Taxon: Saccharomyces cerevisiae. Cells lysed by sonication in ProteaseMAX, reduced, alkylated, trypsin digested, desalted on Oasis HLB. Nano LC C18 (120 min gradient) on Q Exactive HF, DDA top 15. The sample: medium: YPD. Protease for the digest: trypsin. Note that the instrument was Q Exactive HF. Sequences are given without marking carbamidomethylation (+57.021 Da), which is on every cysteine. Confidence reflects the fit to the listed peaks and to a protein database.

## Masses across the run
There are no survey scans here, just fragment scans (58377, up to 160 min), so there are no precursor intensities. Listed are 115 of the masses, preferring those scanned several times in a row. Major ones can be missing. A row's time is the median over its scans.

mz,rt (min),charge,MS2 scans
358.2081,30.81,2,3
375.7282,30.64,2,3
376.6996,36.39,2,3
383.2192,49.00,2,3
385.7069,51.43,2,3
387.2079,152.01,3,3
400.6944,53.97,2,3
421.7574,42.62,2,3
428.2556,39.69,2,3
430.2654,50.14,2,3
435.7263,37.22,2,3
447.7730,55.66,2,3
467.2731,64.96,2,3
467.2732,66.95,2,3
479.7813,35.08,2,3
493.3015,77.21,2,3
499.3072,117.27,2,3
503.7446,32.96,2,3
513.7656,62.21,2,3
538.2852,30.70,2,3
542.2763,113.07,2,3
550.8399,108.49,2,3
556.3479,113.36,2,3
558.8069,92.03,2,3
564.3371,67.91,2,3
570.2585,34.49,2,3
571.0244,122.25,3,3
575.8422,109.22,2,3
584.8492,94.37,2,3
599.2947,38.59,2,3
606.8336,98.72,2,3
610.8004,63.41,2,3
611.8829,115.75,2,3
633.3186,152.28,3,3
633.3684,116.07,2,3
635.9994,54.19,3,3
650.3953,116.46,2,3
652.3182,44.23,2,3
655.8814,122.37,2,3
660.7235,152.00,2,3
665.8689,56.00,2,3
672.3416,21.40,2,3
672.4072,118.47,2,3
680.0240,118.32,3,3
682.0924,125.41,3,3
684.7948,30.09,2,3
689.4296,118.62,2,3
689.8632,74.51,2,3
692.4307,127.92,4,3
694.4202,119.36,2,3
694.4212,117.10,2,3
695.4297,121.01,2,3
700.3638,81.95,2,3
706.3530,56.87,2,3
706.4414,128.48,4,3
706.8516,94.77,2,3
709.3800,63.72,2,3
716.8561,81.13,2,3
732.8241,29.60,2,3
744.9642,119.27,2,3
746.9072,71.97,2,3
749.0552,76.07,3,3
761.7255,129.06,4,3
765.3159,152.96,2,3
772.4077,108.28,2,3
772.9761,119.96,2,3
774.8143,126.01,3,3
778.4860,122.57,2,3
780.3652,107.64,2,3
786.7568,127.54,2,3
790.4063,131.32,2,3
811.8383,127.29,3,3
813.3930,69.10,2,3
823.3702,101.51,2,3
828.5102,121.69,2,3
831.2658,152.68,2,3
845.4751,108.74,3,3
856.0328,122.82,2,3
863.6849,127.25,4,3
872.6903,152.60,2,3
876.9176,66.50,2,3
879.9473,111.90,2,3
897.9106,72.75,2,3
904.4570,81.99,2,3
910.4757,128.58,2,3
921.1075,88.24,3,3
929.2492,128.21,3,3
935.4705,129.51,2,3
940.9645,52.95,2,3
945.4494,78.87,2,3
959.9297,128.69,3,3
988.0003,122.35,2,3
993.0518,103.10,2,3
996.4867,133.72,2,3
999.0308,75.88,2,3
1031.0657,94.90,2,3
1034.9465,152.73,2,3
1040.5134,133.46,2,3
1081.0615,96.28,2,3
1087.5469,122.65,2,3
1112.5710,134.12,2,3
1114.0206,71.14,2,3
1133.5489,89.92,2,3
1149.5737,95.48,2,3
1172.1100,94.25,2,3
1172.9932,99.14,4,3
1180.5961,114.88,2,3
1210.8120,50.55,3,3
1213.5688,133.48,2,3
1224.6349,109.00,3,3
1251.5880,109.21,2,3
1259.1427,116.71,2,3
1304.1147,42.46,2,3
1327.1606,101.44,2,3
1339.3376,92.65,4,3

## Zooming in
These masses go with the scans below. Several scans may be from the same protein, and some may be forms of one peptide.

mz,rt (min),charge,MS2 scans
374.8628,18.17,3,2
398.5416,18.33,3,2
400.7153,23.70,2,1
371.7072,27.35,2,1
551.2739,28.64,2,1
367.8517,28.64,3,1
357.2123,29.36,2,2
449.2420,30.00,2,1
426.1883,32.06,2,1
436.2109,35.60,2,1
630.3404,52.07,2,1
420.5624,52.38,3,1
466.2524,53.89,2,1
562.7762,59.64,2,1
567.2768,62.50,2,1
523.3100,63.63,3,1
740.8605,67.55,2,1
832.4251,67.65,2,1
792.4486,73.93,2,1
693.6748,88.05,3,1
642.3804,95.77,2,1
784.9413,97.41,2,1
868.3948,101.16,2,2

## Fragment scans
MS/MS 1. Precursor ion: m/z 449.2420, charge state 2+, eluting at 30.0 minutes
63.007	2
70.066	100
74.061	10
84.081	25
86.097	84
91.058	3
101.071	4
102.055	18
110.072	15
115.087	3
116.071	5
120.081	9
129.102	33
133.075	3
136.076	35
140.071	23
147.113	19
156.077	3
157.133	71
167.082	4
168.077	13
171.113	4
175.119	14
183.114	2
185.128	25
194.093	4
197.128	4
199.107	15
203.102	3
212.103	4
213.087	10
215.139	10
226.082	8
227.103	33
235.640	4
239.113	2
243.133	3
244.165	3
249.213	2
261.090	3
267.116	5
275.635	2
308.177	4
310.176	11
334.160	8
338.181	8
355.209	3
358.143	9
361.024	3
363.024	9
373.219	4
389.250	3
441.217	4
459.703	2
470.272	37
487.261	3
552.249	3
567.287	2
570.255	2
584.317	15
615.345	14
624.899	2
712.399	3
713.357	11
Possible peptides:
1. ALENPTRP, probability 0.98
Protein: Phosphoglycerate kinase (PGK1, P00560)
Marked peaks: {"70.066": "imm P", "86.097": "imm L/I", "157.133": "a2", "470.272": "y4", "185.128": "b2", "102.055": "imm E", "584.317": "y5", "199.107": "int. PT", "713.357": "y6", "215.139": "int. LE-CO", "74.061": "imm T", "116.071": "y1", "212.103": "int. NP", "373.219": "y3", "171.113": "int. PT-CO", "235.640": "y4 2+", "355.209": "y3-H2O", "243.133": "int. LE", "567.287": "y5-NH3"}

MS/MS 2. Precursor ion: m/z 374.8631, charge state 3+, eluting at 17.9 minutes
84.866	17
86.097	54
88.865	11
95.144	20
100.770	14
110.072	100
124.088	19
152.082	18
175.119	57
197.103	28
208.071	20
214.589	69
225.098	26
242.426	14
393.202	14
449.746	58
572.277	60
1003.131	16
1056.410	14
Possible peptides:
1. SHLGRPNGER, probability 0.90
Protein: Phosphoglycerate kinase (PGK1, P00560)
Marked peaks: {"110.072": "imm H", "572.277": "y5", "449.746": "y8 2+", "175.119": "y1", "86.097": "imm L/I", "197.103": "a2", "225.098": "b2", "393.202": "y7 2+"}

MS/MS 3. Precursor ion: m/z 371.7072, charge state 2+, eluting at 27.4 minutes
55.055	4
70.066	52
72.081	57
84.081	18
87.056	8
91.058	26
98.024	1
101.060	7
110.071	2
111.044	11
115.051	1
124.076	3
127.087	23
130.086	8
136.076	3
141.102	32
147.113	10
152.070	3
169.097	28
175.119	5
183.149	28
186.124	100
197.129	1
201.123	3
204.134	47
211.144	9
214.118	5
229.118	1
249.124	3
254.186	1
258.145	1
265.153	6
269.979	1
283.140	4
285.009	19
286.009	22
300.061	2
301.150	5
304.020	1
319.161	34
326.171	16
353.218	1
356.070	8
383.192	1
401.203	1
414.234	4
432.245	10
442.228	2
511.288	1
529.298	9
Possible peptides:
1. NVPLDGK, probability 0.99
Protein: Phosphoglycerate kinase (PGK1, P00560)
Marked peaks: {"186.124": "a2", "72.081": "imm V", "70.066": "imm P", "204.134": "y2", "319.161": "y3", "183.149": "int. PL-CO", "84.081": "imm K-NH3", "326.171": "int. PLD", "432.245": "y4", "147.113": "y1", "529.298": "y5", "211.144": "int. PL", "130.086": "y1-NH3", "87.056": "a1", "265.153": "y5 2+", "214.118": "b2", "301.150": "y3-H2O", "414.234": "y4-H2O", "201.123": "int. LD-CO", "229.118": "int. LD", "383.192": "int. PLDG", "197.129": "int. VP", "511.288": "y5-H2O"}

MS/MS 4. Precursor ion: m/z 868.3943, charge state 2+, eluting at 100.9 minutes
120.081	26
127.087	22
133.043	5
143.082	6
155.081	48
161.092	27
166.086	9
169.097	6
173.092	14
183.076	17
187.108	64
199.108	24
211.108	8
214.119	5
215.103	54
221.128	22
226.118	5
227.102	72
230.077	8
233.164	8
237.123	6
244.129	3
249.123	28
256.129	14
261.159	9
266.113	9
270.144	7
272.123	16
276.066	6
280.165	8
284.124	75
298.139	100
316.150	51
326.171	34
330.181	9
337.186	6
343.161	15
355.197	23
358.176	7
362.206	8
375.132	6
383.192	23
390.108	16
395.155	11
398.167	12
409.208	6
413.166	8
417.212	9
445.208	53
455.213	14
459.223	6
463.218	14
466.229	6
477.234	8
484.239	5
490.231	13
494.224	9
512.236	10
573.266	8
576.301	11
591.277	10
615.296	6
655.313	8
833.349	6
Possible peptides:
1. DVTFLNDCVGPEVEAA, probability 0.80
Protein: Phosphoglycerate kinase (PGK1, P00560), if the peptide is right
Marked peaks: {"298.139": "b3-H2O", "284.124": "int. GPE", "187.108": "a2", "215.103": "b2", "445.208": "b4-H2O", "316.150": "b3", "326.171": "int. PEV", "161.092": "y2", "120.081": "imm F", "383.192": "int. VGPE", "272.123": "y3-H2O", "390.108": "int. NDC", "343.161": "int. LND", "463.218": "b4", "455.213": "int. PEVE", "490.231": "int. FLND", "576.301": "b5", "266.113": "int. GPE-H2O", "362.206": "int. TFL", "375.132": "int. DCV", "615.296": "y6", "143.082": "y2-H2O", "133.043": "imm C(cam)"}

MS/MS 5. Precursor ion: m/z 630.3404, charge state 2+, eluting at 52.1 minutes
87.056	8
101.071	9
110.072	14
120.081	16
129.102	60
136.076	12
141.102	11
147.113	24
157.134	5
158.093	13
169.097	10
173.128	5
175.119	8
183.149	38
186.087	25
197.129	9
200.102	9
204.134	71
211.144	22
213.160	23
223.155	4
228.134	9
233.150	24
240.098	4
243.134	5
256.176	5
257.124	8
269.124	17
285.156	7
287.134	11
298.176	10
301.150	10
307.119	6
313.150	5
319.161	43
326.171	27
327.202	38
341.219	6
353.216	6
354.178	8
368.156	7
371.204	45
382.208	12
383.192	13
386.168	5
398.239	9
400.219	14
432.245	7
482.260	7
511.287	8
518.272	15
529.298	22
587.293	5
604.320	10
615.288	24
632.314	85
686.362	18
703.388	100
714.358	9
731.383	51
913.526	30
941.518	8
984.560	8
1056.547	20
Relative to scan 3, this peptide measures about 517.27 Da heavier. Recurring here: scan 3's y1, y2, y3, y4 and y5. Moved by the same mass: that scan's b2 to 731.383 (b6 here).
Possible peptides:
1. RVDFNVPLDGK, probability 0.99
Protein: Phosphoglycerate kinase (PGK1, P00560)
Marked peaks: {"703.388": "a6", "632.314": "b5", "204.134": "y2", "129.102": "y1-H2O", "731.383": "b6", "371.204": "b3", "319.161": "y3", "913.526": "a8", "326.171": "int. PLD", "615.288": "b5-NH3", "147.113": "y1", "529.298": "y5", "1056.547": "b9", "120.081": "imm F", "518.272": "b4", "383.192": "int. PLDG", "604.320": "a5", "301.150": "y3-H2O", "714.358": "b6-NH3", "87.056": "imm N", "941.518": "b8", "354.178": "b3-NH3", "511.287": "y5-H2O", "432.245": "y4", "256.176": "b2"}

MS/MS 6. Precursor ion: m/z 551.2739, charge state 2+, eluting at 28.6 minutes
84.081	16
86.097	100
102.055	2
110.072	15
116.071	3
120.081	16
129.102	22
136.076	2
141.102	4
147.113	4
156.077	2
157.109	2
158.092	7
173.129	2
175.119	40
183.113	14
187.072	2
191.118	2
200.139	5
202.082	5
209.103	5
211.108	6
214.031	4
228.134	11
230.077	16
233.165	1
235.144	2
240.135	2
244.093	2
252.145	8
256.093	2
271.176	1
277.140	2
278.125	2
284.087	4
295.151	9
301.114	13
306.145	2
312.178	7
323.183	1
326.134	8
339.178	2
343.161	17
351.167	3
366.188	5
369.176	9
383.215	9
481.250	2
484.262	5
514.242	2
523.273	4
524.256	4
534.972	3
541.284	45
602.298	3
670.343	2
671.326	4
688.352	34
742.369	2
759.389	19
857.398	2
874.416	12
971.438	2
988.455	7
Possible peptides:
1. INDAFGTAHR, probability 0.99
Protein: Phosphoglycerate kinase (PGK1, P00560)
Marked peaks: {"86.097": "imm L/I", "541.284": "y5", "175.119": "y1", "688.352": "y6", "759.389": "y7", "343.161": "b3", "230.077": "int. ND", "120.081": "imm F", "110.072": "imm H", "301.114": "int. NDA", "874.416": "y8", "228.134": "b2", "295.151": "y2-NH3", "383.215": "y3", "326.134": "b3-NH3", "158.092": "y1-NH3", "312.178": "y2", "988.455": "y9", "211.108": "b2-NH3", "209.103": "int. AH", "202.082": "int. ND-CO", "484.262": "y4", "200.139": "a2", "366.188": "y3-NH3", "671.326": "y6-NH3", "524.256": "y5-NH3", "523.273": "y5-H2O", "187.072": "int. DA", "670.343": "y6-H2O", "971.438": "y9-NH3", "157.109": "y1-H2O", "742.369": "y7-NH3", "306.145": "int. FGT"}

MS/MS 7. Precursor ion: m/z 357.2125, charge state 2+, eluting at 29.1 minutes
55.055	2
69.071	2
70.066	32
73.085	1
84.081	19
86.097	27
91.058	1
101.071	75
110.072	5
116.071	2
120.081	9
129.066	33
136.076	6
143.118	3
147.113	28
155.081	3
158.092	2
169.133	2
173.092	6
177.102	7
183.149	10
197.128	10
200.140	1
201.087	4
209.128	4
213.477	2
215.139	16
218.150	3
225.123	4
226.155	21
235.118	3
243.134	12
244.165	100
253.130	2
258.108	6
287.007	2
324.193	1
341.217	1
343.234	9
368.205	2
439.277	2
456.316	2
Possible peptides:
1. GAEIVPK, probability 0.95
Protein: Phosphoglycerate kinase (PGK1, P00560)
Marked peaks: {"244.165": "y2", "101.071": "a2", "129.066": "b2", "70.066": "imm P", "147.113": "y1", "86.097": "imm L/I", "226.155": "y2-H2O", "84.081": "imm K-NH3", "215.139": "int. EI-CO", "243.134": "int. EI", "197.128": "int. VP", "343.234": "y3", "258.108": "b3", "173.092": "int. AE-CO", "201.087": "int. AE", "225.123": "int. EI-H2O", "456.316": "y4", "169.133": "int. VP-CO"}

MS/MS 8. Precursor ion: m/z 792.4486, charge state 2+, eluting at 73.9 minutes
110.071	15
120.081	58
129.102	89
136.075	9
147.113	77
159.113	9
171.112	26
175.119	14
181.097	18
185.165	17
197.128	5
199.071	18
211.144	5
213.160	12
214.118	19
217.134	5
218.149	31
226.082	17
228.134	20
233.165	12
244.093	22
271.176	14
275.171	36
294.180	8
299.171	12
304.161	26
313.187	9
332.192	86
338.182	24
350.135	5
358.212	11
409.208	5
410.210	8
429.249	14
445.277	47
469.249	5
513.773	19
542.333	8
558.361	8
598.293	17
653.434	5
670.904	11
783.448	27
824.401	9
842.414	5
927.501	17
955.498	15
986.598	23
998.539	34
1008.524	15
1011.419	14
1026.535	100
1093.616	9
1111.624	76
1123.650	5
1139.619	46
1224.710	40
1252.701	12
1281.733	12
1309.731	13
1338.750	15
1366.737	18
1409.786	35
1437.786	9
Possible peptides:
1. ENPTRPFLAILGGAK, probability 0.99
Protein: Phosphoglycerate kinase (PGK1, P00560)
Marked peaks: {"1026.535": "b9", "129.102": "y1-H2O", "332.192": "y4", "147.113": "y1", "1111.624": "a10", "120.081": "imm F", "445.277": "y5", "1139.619": "b10", "1224.710": "a11", "275.171": "y3", "1409.786": "a14", "998.539": "a9", "218.149": "y2", "783.448": "parent-H2O 2+", "171.112": "int. LG", "986.598": "y10", "244.093": "b2", "228.134": "int. LGG", "513.773": "b9 2+", "1366.737": "b13", "226.082": "b2-H2O", "927.501": "a8", "598.293": "b5", "1008.524": "b9-H2O", "1338.750": "a13", "955.498": "b8", "429.249": "int. PFLA", "1309.731": "b12", "299.171": "int. LGGA", "1252.701": "b11", "1281.733": "a12", "670.904": "y13 2+", "358.212": "int. PFL", "824.401": "b7-H2O", "1437.786": "b14", "558.361": "y6", "542.333": "int. PFLAI", "469.249": "b8-H2O 2+", "842.414": "b7"}

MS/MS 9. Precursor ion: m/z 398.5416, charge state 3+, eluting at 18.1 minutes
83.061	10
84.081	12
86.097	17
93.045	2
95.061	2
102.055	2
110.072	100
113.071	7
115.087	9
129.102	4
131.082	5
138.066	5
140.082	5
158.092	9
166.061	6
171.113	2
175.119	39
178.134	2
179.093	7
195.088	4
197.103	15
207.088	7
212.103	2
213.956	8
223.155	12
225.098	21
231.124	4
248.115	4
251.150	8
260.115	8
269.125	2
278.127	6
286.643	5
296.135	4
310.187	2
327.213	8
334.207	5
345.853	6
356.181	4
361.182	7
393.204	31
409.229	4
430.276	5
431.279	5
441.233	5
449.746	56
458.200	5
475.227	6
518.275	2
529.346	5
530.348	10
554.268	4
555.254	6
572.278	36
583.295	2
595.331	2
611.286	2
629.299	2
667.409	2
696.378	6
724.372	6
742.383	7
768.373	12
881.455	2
Compared with scan 2, this peptide measures about 71.04 Da heavier. Recurring here: scan 2's y1, y5, y7 2+ and y8 2+. Shifted by that mass: that scan's b2 to 296.135 (b3 here).
Possible peptides:
1. ASHLGRPNGER, probability 0.99
Protein: Phosphoglycerate kinase (PGK1, P00560)
Marked peaks: {"110.072": "imm H", "449.746": "y8 2+", "175.119": "y1", "572.278": "y5", "393.204": "y7 2+", "225.098": "int. SH", "86.097": "imm L/I", "197.103": "int. SH-CO", "768.373": "y7-NH3", "223.155": "int. HL-CO", "158.092": "y1-NH3", "251.150": "int. HL", "327.213": "int. LGR", "361.182": "y3", "207.088": "int. SH-H2O", "475.227": "y4", "278.127": "b3-H2O", "555.254": "y5-NH3", "345.853": "y9 3+", "131.082": "a2", "458.200": "y4-NH3", "441.233": "y8-NH3 2+", "286.643": "y5 2+", "554.268": "y5-H2O", "296.135": "b3", "356.181": "y6-NH3 2+", "171.113": "int. LG", "518.275": "y9 2+", "212.103": "int. PN", "881.455": "y8-NH3", "269.125": "int. PNG", "102.055": "imm E"}

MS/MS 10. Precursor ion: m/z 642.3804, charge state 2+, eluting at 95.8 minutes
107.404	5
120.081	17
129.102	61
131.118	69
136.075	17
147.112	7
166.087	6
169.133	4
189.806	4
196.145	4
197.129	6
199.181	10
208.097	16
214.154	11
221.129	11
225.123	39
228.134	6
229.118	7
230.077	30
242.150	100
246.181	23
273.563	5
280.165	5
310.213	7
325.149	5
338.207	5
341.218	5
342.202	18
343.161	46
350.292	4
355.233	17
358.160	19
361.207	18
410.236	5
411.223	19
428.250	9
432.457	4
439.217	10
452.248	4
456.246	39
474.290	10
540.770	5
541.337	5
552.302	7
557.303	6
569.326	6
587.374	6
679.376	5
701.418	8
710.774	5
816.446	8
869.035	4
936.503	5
Possible peptides:
1. IQLIDNLLDKV, probability 0.99
Protein: Phosphoglycerate kinase (PGK1, P00560)
Marked peaks: {"242.150": "b2", "343.161": "int. IDN", "225.123": "b2-NH3", "456.246": "int. LIDN", "246.181": "y2", "342.202": "int. LID", "361.207": "y3", "355.233": "b3", "214.154": "a2", "474.290": "y4", "701.418": "y6", "816.446": "y7", "587.374": "y5", "338.207": "b3-NH3", "341.218": "int. NLL", "679.376": "b6-H2O"}

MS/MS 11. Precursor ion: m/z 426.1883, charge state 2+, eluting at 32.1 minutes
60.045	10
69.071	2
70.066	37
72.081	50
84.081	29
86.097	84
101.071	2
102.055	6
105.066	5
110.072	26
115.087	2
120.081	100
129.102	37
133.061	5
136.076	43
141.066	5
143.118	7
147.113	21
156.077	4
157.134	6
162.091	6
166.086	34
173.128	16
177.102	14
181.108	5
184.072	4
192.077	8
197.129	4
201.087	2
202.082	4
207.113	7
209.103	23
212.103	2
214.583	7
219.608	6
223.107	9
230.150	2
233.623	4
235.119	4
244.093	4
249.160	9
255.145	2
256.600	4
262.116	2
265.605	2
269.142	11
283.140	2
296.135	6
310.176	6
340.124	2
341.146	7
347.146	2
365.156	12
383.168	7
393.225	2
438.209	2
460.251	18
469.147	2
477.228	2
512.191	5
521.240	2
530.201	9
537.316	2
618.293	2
Possible peptides:
1. AHSSM(+15.99)VGF, probability 0.99
Protein: Phosphoglycerate kinase (PGK1, P00560)
Marked peaks: {"120.081": "imm F", "72.081": "imm V", "166.086": "y1", "110.072": "imm H", "209.103": "b2", "365.156": "b4-H2O", "60.045": "imm S", "223.107": "y2", "530.201": "b5", "383.168": "b4", "296.135": "b3", "181.108": "a2", "512.191": "b5-H2O", "256.600": "b5-H2O 2+", "265.605": "b5 2+"}

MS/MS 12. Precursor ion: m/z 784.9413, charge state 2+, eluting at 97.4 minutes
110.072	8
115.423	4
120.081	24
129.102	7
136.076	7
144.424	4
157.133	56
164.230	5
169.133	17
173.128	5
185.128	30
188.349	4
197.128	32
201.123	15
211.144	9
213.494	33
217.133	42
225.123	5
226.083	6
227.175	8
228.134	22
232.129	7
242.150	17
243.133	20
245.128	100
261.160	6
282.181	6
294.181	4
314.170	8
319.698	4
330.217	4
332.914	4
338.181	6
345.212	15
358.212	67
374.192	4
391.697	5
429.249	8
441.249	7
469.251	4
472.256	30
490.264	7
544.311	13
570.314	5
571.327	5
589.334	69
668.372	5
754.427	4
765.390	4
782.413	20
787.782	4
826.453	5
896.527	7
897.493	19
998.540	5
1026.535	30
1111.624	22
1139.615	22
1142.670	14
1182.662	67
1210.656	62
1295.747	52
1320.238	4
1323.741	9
Possible peptides:
1. ALENPTRPFLAILGG, probability 0.99
Protein: Phosphoglycerate kinase (PGK1, P00560)
Marked peaks: {"358.212": "int. PFL", "1182.662": "a11", "1210.656": "b11", "157.133": "a2", "1295.747": "a12", "185.128": "b2", "1026.535": "b9", "120.081": "imm F", "1139.615": "b10", "1111.624": "a10", "228.134": "y3-H2O", "782.413": "b7", "1323.741": "b12", "314.170": "b3", "429.249": "int. PFLA", "998.540": "a9", "570.314": "b10 2+", "765.390": "b7-NH3", "469.251": "int. NPTR"}

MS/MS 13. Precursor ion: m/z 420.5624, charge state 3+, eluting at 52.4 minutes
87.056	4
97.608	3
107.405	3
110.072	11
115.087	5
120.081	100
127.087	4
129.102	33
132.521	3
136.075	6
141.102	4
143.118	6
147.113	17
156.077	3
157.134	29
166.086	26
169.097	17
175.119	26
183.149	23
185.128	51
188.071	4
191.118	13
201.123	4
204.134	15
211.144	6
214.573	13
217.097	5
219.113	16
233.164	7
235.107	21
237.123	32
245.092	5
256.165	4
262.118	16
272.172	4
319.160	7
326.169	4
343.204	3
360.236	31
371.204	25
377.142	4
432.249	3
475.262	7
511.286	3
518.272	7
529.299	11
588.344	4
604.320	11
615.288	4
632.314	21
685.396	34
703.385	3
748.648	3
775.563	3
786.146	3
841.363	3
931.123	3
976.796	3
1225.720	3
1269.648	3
Same neutral mass as scan 5, at another charge and at about the same time. The peaks in common include that scan's b3, b4, b5, y1, y2, y3, y4 and y5.
Possible peptides:
1. RVDFNVPLDGK, probability 0.99
Protein: Phosphoglycerate kinase (PGK1, P00560)
Marked peaks: {"120.081": "b2-NH3 2+", "129.102": "y1-H2O", "371.204": "b3", "632.314": "b5", "147.113": "y1", "204.134": "y2", "529.299": "y5", "604.320": "a5", "518.272": "b4", "319.160": "y3", "326.169": "int. PLD", "615.288": "b5-NH3", "87.056": "imm N", "511.286": "y5-H2O", "432.249": "y4"}

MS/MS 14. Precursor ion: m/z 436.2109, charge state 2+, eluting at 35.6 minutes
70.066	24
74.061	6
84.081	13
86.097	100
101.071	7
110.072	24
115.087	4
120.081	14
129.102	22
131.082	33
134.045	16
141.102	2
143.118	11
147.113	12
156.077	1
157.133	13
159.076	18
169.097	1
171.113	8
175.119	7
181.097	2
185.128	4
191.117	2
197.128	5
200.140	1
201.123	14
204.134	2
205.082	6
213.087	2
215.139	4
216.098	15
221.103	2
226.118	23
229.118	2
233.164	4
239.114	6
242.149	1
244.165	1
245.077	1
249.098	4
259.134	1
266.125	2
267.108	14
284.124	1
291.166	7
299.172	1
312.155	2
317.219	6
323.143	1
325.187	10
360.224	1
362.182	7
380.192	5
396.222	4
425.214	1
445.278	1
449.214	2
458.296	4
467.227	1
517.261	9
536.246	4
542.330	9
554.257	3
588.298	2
Possible peptides:
1. HELSSLAD, probability 0.85
Protein: Phosphoglycerate kinase (PGK1, P00560)
Marked peaks: {"86.097": "imm L/I", "110.072": "imm H", "134.045": "y1", "267.108": "b2", "362.182": "b3-H2O", "205.082": "y2", "239.114": "a2", "380.192": "b3", "536.246": "b5-H2O", "249.098": "b2-H2O", "554.257": "b5", "449.214": "b4-H2O", "467.227": "b4"}

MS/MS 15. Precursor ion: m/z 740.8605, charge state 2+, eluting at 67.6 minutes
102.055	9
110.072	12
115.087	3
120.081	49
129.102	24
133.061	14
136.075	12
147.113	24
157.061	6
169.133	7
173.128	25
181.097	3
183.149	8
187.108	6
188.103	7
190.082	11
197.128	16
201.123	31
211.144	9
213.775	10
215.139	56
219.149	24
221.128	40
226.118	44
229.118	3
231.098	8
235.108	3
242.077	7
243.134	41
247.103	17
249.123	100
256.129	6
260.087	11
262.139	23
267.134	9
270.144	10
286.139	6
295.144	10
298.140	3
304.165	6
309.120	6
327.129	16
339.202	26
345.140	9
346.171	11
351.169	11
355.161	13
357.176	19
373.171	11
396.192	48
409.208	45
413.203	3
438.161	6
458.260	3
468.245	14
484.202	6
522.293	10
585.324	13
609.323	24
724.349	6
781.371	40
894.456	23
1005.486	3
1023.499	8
Possible peptides:
1. LENTEIGDSIFDK, probability 0.99
Protein: Phosphoglycerate kinase (PGK1, P00560)
Marked peaks: {"215.139": "a2", "120.081": "imm F", "409.208": "y3", "243.134": "b2", "781.371": "y7", "129.102": "y1-H2O", "609.323": "y5", "147.113": "y1", "262.139": "y2", "894.456": "y8", "357.176": "b3", "327.129": "int. ENT-H2O", "373.171": "int. IGDS", "260.087": "int. GDS", "522.293": "y4", "102.055": "imm E", "345.140": "int. ENT", "1023.499": "y9", "242.077": "int. GDS-H2O", "724.349": "y6", "286.139": "int. IGD", "1005.486": "y9-H2O"}

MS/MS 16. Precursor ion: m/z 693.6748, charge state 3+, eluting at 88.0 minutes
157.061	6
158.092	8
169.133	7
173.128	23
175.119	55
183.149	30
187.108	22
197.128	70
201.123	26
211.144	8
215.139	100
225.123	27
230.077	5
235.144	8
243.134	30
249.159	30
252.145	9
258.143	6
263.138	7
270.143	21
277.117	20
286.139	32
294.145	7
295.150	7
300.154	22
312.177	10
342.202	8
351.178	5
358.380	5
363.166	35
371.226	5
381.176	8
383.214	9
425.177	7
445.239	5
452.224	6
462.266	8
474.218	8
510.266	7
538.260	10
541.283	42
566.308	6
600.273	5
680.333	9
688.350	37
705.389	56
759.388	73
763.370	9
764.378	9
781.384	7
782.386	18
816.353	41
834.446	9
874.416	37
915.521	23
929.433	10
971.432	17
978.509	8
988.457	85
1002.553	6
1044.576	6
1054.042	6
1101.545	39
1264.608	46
Compared with scan 6, the neutral mass is about 977.47 Da heavier. Shared peaks include that scan's y1, y2, y3, y5, y6, y7, y8 and y9.
Possible peptides:
1. ELSSLADVYINDAFGTAHR, probability 0.99
Protein: Phosphoglycerate kinase (PGK1, P00560)
Marked peaks: {"215.139": "a2", "988.457": "y9", "759.388": "y7", "175.119": "y1", "1264.608": "y11", "541.283": "y5", "1101.545": "y10", "874.416": "y8", "688.350": "y6", "286.139": "int. ADV", "243.134": "b2", "225.123": "b2-H2O", "201.123": "int. LS", "173.128": "int. LS-CO", "300.154": "int. LAD", "971.432": "y9-NH3", "312.177": "y2", "383.214": "y3", "235.144": "int. VY-CO", "158.092": "y1-NH3", "295.150": "y2-NH3", "263.138": "int. VY", "230.077": "int. ND"}

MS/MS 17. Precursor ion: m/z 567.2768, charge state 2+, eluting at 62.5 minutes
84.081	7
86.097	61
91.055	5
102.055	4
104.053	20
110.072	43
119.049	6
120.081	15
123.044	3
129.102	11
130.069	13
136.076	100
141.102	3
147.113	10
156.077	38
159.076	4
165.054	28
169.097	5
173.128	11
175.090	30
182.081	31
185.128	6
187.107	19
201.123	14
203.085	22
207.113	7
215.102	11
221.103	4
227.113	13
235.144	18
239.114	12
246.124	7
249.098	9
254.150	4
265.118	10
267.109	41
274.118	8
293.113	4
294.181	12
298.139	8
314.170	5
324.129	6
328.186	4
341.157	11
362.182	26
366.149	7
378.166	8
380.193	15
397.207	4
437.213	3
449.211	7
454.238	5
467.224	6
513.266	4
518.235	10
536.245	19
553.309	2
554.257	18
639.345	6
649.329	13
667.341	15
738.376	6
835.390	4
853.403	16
Compared with scan 14, this peptide measures about 262.13 Da heavier. The peaks in common include scan 14's b2, b3, b4 and b5.
Possible peptides:
1. HELSSLADVY, probability 0.99
Protein: Phosphoglycerate kinase (PGK1, P00560)
Marked peaks: {"136.076": "imm Y", "86.097": "imm L/I", "110.072": "imm H", "267.109": "b2", "182.081": "y1", "362.182": "b3-H2O", "187.107": "int. DV-CO", "536.245": "b5-H2O", "554.257": "b5", "853.403": "b8", "380.193": "b3", "667.341": "b6", "201.123": "int. LS", "649.329": "b6-H2O", "239.114": "a2", "215.102": "int. DV", "173.128": "int. LS-CO", "249.098": "b2-H2O", "378.166": "y3-H2O", "449.211": "b4-H2O", "639.345": "a6", "185.128": "int. LA", "467.224": "b4", "738.376": "b7", "835.390": "b8-H2O", "102.055": "imm E"}

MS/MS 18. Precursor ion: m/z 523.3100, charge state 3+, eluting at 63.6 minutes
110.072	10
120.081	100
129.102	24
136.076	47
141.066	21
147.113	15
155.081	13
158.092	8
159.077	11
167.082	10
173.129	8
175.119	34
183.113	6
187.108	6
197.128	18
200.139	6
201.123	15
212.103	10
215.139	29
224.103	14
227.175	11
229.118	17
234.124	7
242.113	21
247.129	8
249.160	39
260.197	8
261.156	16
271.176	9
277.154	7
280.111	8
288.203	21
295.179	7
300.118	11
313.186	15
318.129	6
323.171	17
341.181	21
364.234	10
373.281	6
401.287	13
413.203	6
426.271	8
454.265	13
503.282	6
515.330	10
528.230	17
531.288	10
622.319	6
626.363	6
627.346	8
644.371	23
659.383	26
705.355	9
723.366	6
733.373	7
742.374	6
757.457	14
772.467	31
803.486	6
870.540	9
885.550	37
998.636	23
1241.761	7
Possible peptides:
1. KASAPGSVILLENLR, probability 0.99
Protein: Phosphoglycerate kinase (PGK1, P00560)
Marked peaks: {"175.119": "y1", "644.371": "y5", "288.203": "y2", "341.181": "b4-NH3", "757.457": "y6", "454.265": "b10-NH3 2+", "531.288": "y4", "870.540": "y7", "271.176": "y2-NH3", "158.092": "y1-NH3", "627.346": "y5-NH3", "183.113": "b2-NH3", "200.139": "b2", "626.363": "y5-H2O"}

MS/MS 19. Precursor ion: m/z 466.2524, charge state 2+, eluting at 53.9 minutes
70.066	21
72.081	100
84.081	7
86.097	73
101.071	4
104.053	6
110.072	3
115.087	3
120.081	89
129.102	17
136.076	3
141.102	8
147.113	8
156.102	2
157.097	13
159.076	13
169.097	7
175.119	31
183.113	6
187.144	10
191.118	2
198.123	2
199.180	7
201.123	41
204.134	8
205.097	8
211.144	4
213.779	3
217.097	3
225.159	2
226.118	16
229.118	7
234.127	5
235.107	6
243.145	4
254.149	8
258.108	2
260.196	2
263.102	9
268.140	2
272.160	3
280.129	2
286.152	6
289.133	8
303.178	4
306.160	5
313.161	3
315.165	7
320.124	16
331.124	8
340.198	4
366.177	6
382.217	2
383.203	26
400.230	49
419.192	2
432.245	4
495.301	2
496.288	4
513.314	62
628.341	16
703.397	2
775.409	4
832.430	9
Possible peptides:
1. VGFDLPQR, probability 0.99
Protein: Phosphoglycerate kinase (PGK1, P00560)
Marked peaks: {"72.081": "imm V", "120.081": "imm F", "86.097": "imm L/I", "513.314": "y4", "400.230": "y3", "201.123": "int. DL-CO", "175.119": "y1", "383.203": "y3-NH3", "70.066": "imm P", "129.102": "a2", "226.118": "int. PQ", "320.124": "int. GFD", "628.341": "y5", "157.097": "b2", "263.102": "int. FD", "832.430": "y7", "205.097": "int. GF", "229.118": "int. DL", "235.107": "int. FD-CO", "286.152": "b3-H2O", "306.160": "y5-NH3 2+", "496.288": "y4-NH3", "775.409": "y6", "101.071": "imm Q", "211.144": "int. LP", "303.178": "y2", "382.217": "y3-H2O", "419.192": "b4", "495.301": "y4-H2O", "198.123": "int. PQ-CO"}

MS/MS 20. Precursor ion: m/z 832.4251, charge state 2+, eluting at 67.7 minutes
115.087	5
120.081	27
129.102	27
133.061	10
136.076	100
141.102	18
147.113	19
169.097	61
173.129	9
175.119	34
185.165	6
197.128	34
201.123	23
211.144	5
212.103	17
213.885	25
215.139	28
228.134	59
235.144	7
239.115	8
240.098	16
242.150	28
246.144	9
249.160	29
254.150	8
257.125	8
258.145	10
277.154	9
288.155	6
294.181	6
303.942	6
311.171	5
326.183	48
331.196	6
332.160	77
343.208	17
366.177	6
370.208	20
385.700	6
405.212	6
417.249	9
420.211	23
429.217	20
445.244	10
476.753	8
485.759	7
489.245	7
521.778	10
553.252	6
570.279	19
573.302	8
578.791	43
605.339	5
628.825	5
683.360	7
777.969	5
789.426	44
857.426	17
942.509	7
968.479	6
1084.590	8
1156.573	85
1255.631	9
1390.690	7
Possible peptides:
1. FRHELSSLADVYIN, probability 0.99
Protein: Phosphoglycerate kinase (PGK1, P00560)
Marked peaks: {"136.076": "imm Y", "1156.573": "b10", "228.134": "y2-H2O", "578.791": "b10 2+", "120.081": "imm F", "420.211": "b7-H2O 2+", "429.217": "b7 2+", "570.279": "b4", "857.426": "b7", "133.061": "y1", "246.144": "y2", "1255.631": "b11", "476.753": "b8-H2O 2+", "485.759": "b8 2+", "683.360": "b5", "288.155": "int. LSS", "553.252": "b4-NH3"}

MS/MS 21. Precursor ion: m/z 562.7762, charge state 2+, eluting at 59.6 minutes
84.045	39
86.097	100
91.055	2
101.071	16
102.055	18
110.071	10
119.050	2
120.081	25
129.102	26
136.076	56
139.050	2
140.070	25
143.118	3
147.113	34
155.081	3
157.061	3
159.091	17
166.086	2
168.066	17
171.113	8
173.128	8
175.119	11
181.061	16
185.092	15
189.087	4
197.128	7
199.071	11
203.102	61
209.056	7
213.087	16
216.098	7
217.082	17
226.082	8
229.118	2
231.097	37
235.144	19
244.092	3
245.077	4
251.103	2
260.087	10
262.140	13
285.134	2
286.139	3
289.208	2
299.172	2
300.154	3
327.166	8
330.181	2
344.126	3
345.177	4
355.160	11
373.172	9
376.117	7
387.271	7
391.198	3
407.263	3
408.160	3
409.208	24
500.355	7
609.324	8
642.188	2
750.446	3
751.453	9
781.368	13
Against scan 15, the neutral mass is about 356.17 Da lighter. Shared peaks include scan 15's y1, y2, y3, y5 and y7.
Possible peptides:
1. TEIGDSIFDK, probability 0.99
Protein: Phosphoglycerate kinase (PGK1, P00560)
Marked peaks: {"86.097": "imm L/I", "203.102": "a2", "84.045": "imm E-H2O", "231.097": "b2", "147.113": "y1", "129.102": "y1-H2O", "120.081": "imm F", "409.208": "y3", "102.055": "imm E", "213.087": "b2-H2O", "262.140": "y2", "781.368": "y7", "260.087": "int. GDS", "373.172": "int. IGDS", "171.113": "int. IG", "609.324": "y5", "286.139": "int. IGD", "143.118": "int. IG-CO", "300.154": "int. EIG", "391.198": "y3-H2O"}

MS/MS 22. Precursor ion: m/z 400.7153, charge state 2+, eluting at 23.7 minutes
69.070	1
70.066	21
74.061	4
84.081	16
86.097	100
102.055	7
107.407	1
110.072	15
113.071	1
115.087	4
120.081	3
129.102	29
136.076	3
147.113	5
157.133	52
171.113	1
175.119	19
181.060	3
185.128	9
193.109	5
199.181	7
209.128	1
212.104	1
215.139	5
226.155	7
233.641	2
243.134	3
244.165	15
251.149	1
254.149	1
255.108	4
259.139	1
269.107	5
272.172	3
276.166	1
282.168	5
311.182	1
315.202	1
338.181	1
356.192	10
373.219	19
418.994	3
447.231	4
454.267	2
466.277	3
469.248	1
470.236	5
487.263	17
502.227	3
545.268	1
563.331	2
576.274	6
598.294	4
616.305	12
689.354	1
Relative to scan 1, this peptide measures about 97.05 Da lighter. Shared peaks include that scan's b2. Moved by the same mass: scan 1's y3 to 276.166 (y2 here), y4 to 373.219 (y3 here), y5 to 487.263 (y4 here), y6 to 616.305 (y5 here).
Possible peptides:
1. ALENPTR, probability 0.99
Protein: Phosphoglycerate kinase (PGK1, P00560)
Marked peaks: {"86.097": "imm L/I", "157.133": "a2", "70.066": "imm P", "175.119": "y1", "373.219": "y3", "487.263": "y4", "616.305": "y5", "356.192": "y3-NH3", "185.128": "b2", "102.055": "imm E", "215.139": "int. LE-CO", "470.236": "y4-NH3", "74.061": "imm T", "598.294": "y5-H2O", "243.134": "int. LE", "259.139": "y2-NH3", "276.166": "y2", "212.104": "int. NP", "469.248": "y4-H2O"}

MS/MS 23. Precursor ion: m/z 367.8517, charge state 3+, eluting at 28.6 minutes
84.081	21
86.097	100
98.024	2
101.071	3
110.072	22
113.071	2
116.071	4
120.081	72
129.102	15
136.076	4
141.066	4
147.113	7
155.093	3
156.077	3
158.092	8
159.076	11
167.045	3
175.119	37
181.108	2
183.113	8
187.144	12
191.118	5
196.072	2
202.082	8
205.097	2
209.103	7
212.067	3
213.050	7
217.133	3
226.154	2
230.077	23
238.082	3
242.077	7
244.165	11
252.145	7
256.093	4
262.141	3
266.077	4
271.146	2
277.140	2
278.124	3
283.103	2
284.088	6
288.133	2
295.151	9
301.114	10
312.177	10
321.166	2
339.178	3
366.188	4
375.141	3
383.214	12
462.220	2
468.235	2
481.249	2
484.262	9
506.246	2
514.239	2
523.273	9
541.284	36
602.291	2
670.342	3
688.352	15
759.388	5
Same neutral mass as scan 6, in a different charge state and at about the same time. Shared peaks include that scan's y1, y2, y3, y4, y5, y6 and y7.
Possible peptides:
1. INDAFGTAHR, probability 0.99
Protein: Phosphoglycerate kinase (PGK1, P00560)
Marked peaks: {"86.097": "imm L/I", "120.081": "imm F", "175.119": "y1", "541.284": "y5", "230.077": "int. ND", "110.072": "imm H", "688.352": "y6", "383.214": "y3", "159.076": "int. GT", "312.177": "y2", "301.114": "int. NDA", "484.262": "y4", "523.273": "y5-H2O", "295.151": "y2-NH3", "202.082": "int. ND-CO", "158.092": "y1-NH3", "209.103": "int. AH", "759.388": "y7", "141.066": "int. GT-H2O", "366.188": "y3-NH3", "670.342": "y6-H2O", "262.141": "y5-H2O 2+", "271.146": "y5 2+", "205.097": "int. FG", "181.108": "int. AH-CO"}

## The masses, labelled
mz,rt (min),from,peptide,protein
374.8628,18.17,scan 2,SHLGRPNGER,PGK1
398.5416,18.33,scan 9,ASHLGRPNGER,PGK1
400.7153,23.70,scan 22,ALENPTR,PGK1
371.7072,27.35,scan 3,NVPLDGK,PGK1
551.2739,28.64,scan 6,INDAFGTAHR,PGK1
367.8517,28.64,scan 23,INDAFGTAHR,PGK1
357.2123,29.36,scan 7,GAEIVPK,PGK1
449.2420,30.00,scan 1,ALENPTRP,PGK1
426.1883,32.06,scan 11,AHSSM(+15.99)VGF,PGK1
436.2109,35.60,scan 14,HELSSLAD,PGK1
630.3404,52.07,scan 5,RVDFNVPLDGK,PGK1
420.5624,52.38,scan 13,RVDFNVPLDGK,PGK1
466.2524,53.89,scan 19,VGFDLPQR,PGK1
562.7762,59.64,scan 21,TEIGDSIFDK,PGK1
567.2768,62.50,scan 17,HELSSLADVY,PGK1
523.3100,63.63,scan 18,KASAPGSVILLENLR,PGK1
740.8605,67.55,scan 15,LENTEIGDSIFDK,PGK1
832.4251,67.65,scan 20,FRHELSSLADVYIN,PGK1
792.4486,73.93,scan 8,ENPTRPFLAILGGAK,PGK1
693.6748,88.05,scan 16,ELSSLADVYINDAFGTAHR,PGK1
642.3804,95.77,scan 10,IQLIDNLLDKV,PGK1
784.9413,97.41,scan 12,ALENPTRPFLAILGG,PGK1
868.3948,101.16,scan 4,DVTFLNDCVGPEVEAA (uncertain),"PGK1, if the peptide is right"

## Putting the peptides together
- Scans 1, 2, 3, 5, 6, 7, 8, 9, 10, 11, 12, 13, 14, 15, 16, 17, 18, 19, 20, 21, 22 and 23: 20 peptides of Phosphoglycerate kinase (PGK1, P00560). These scans cover residues 22-32, 61-71, 108-122, 148-182, 198-214, 219-229, 246-258 and 260-266 of its 416 residues. Scan 4 may belong here too.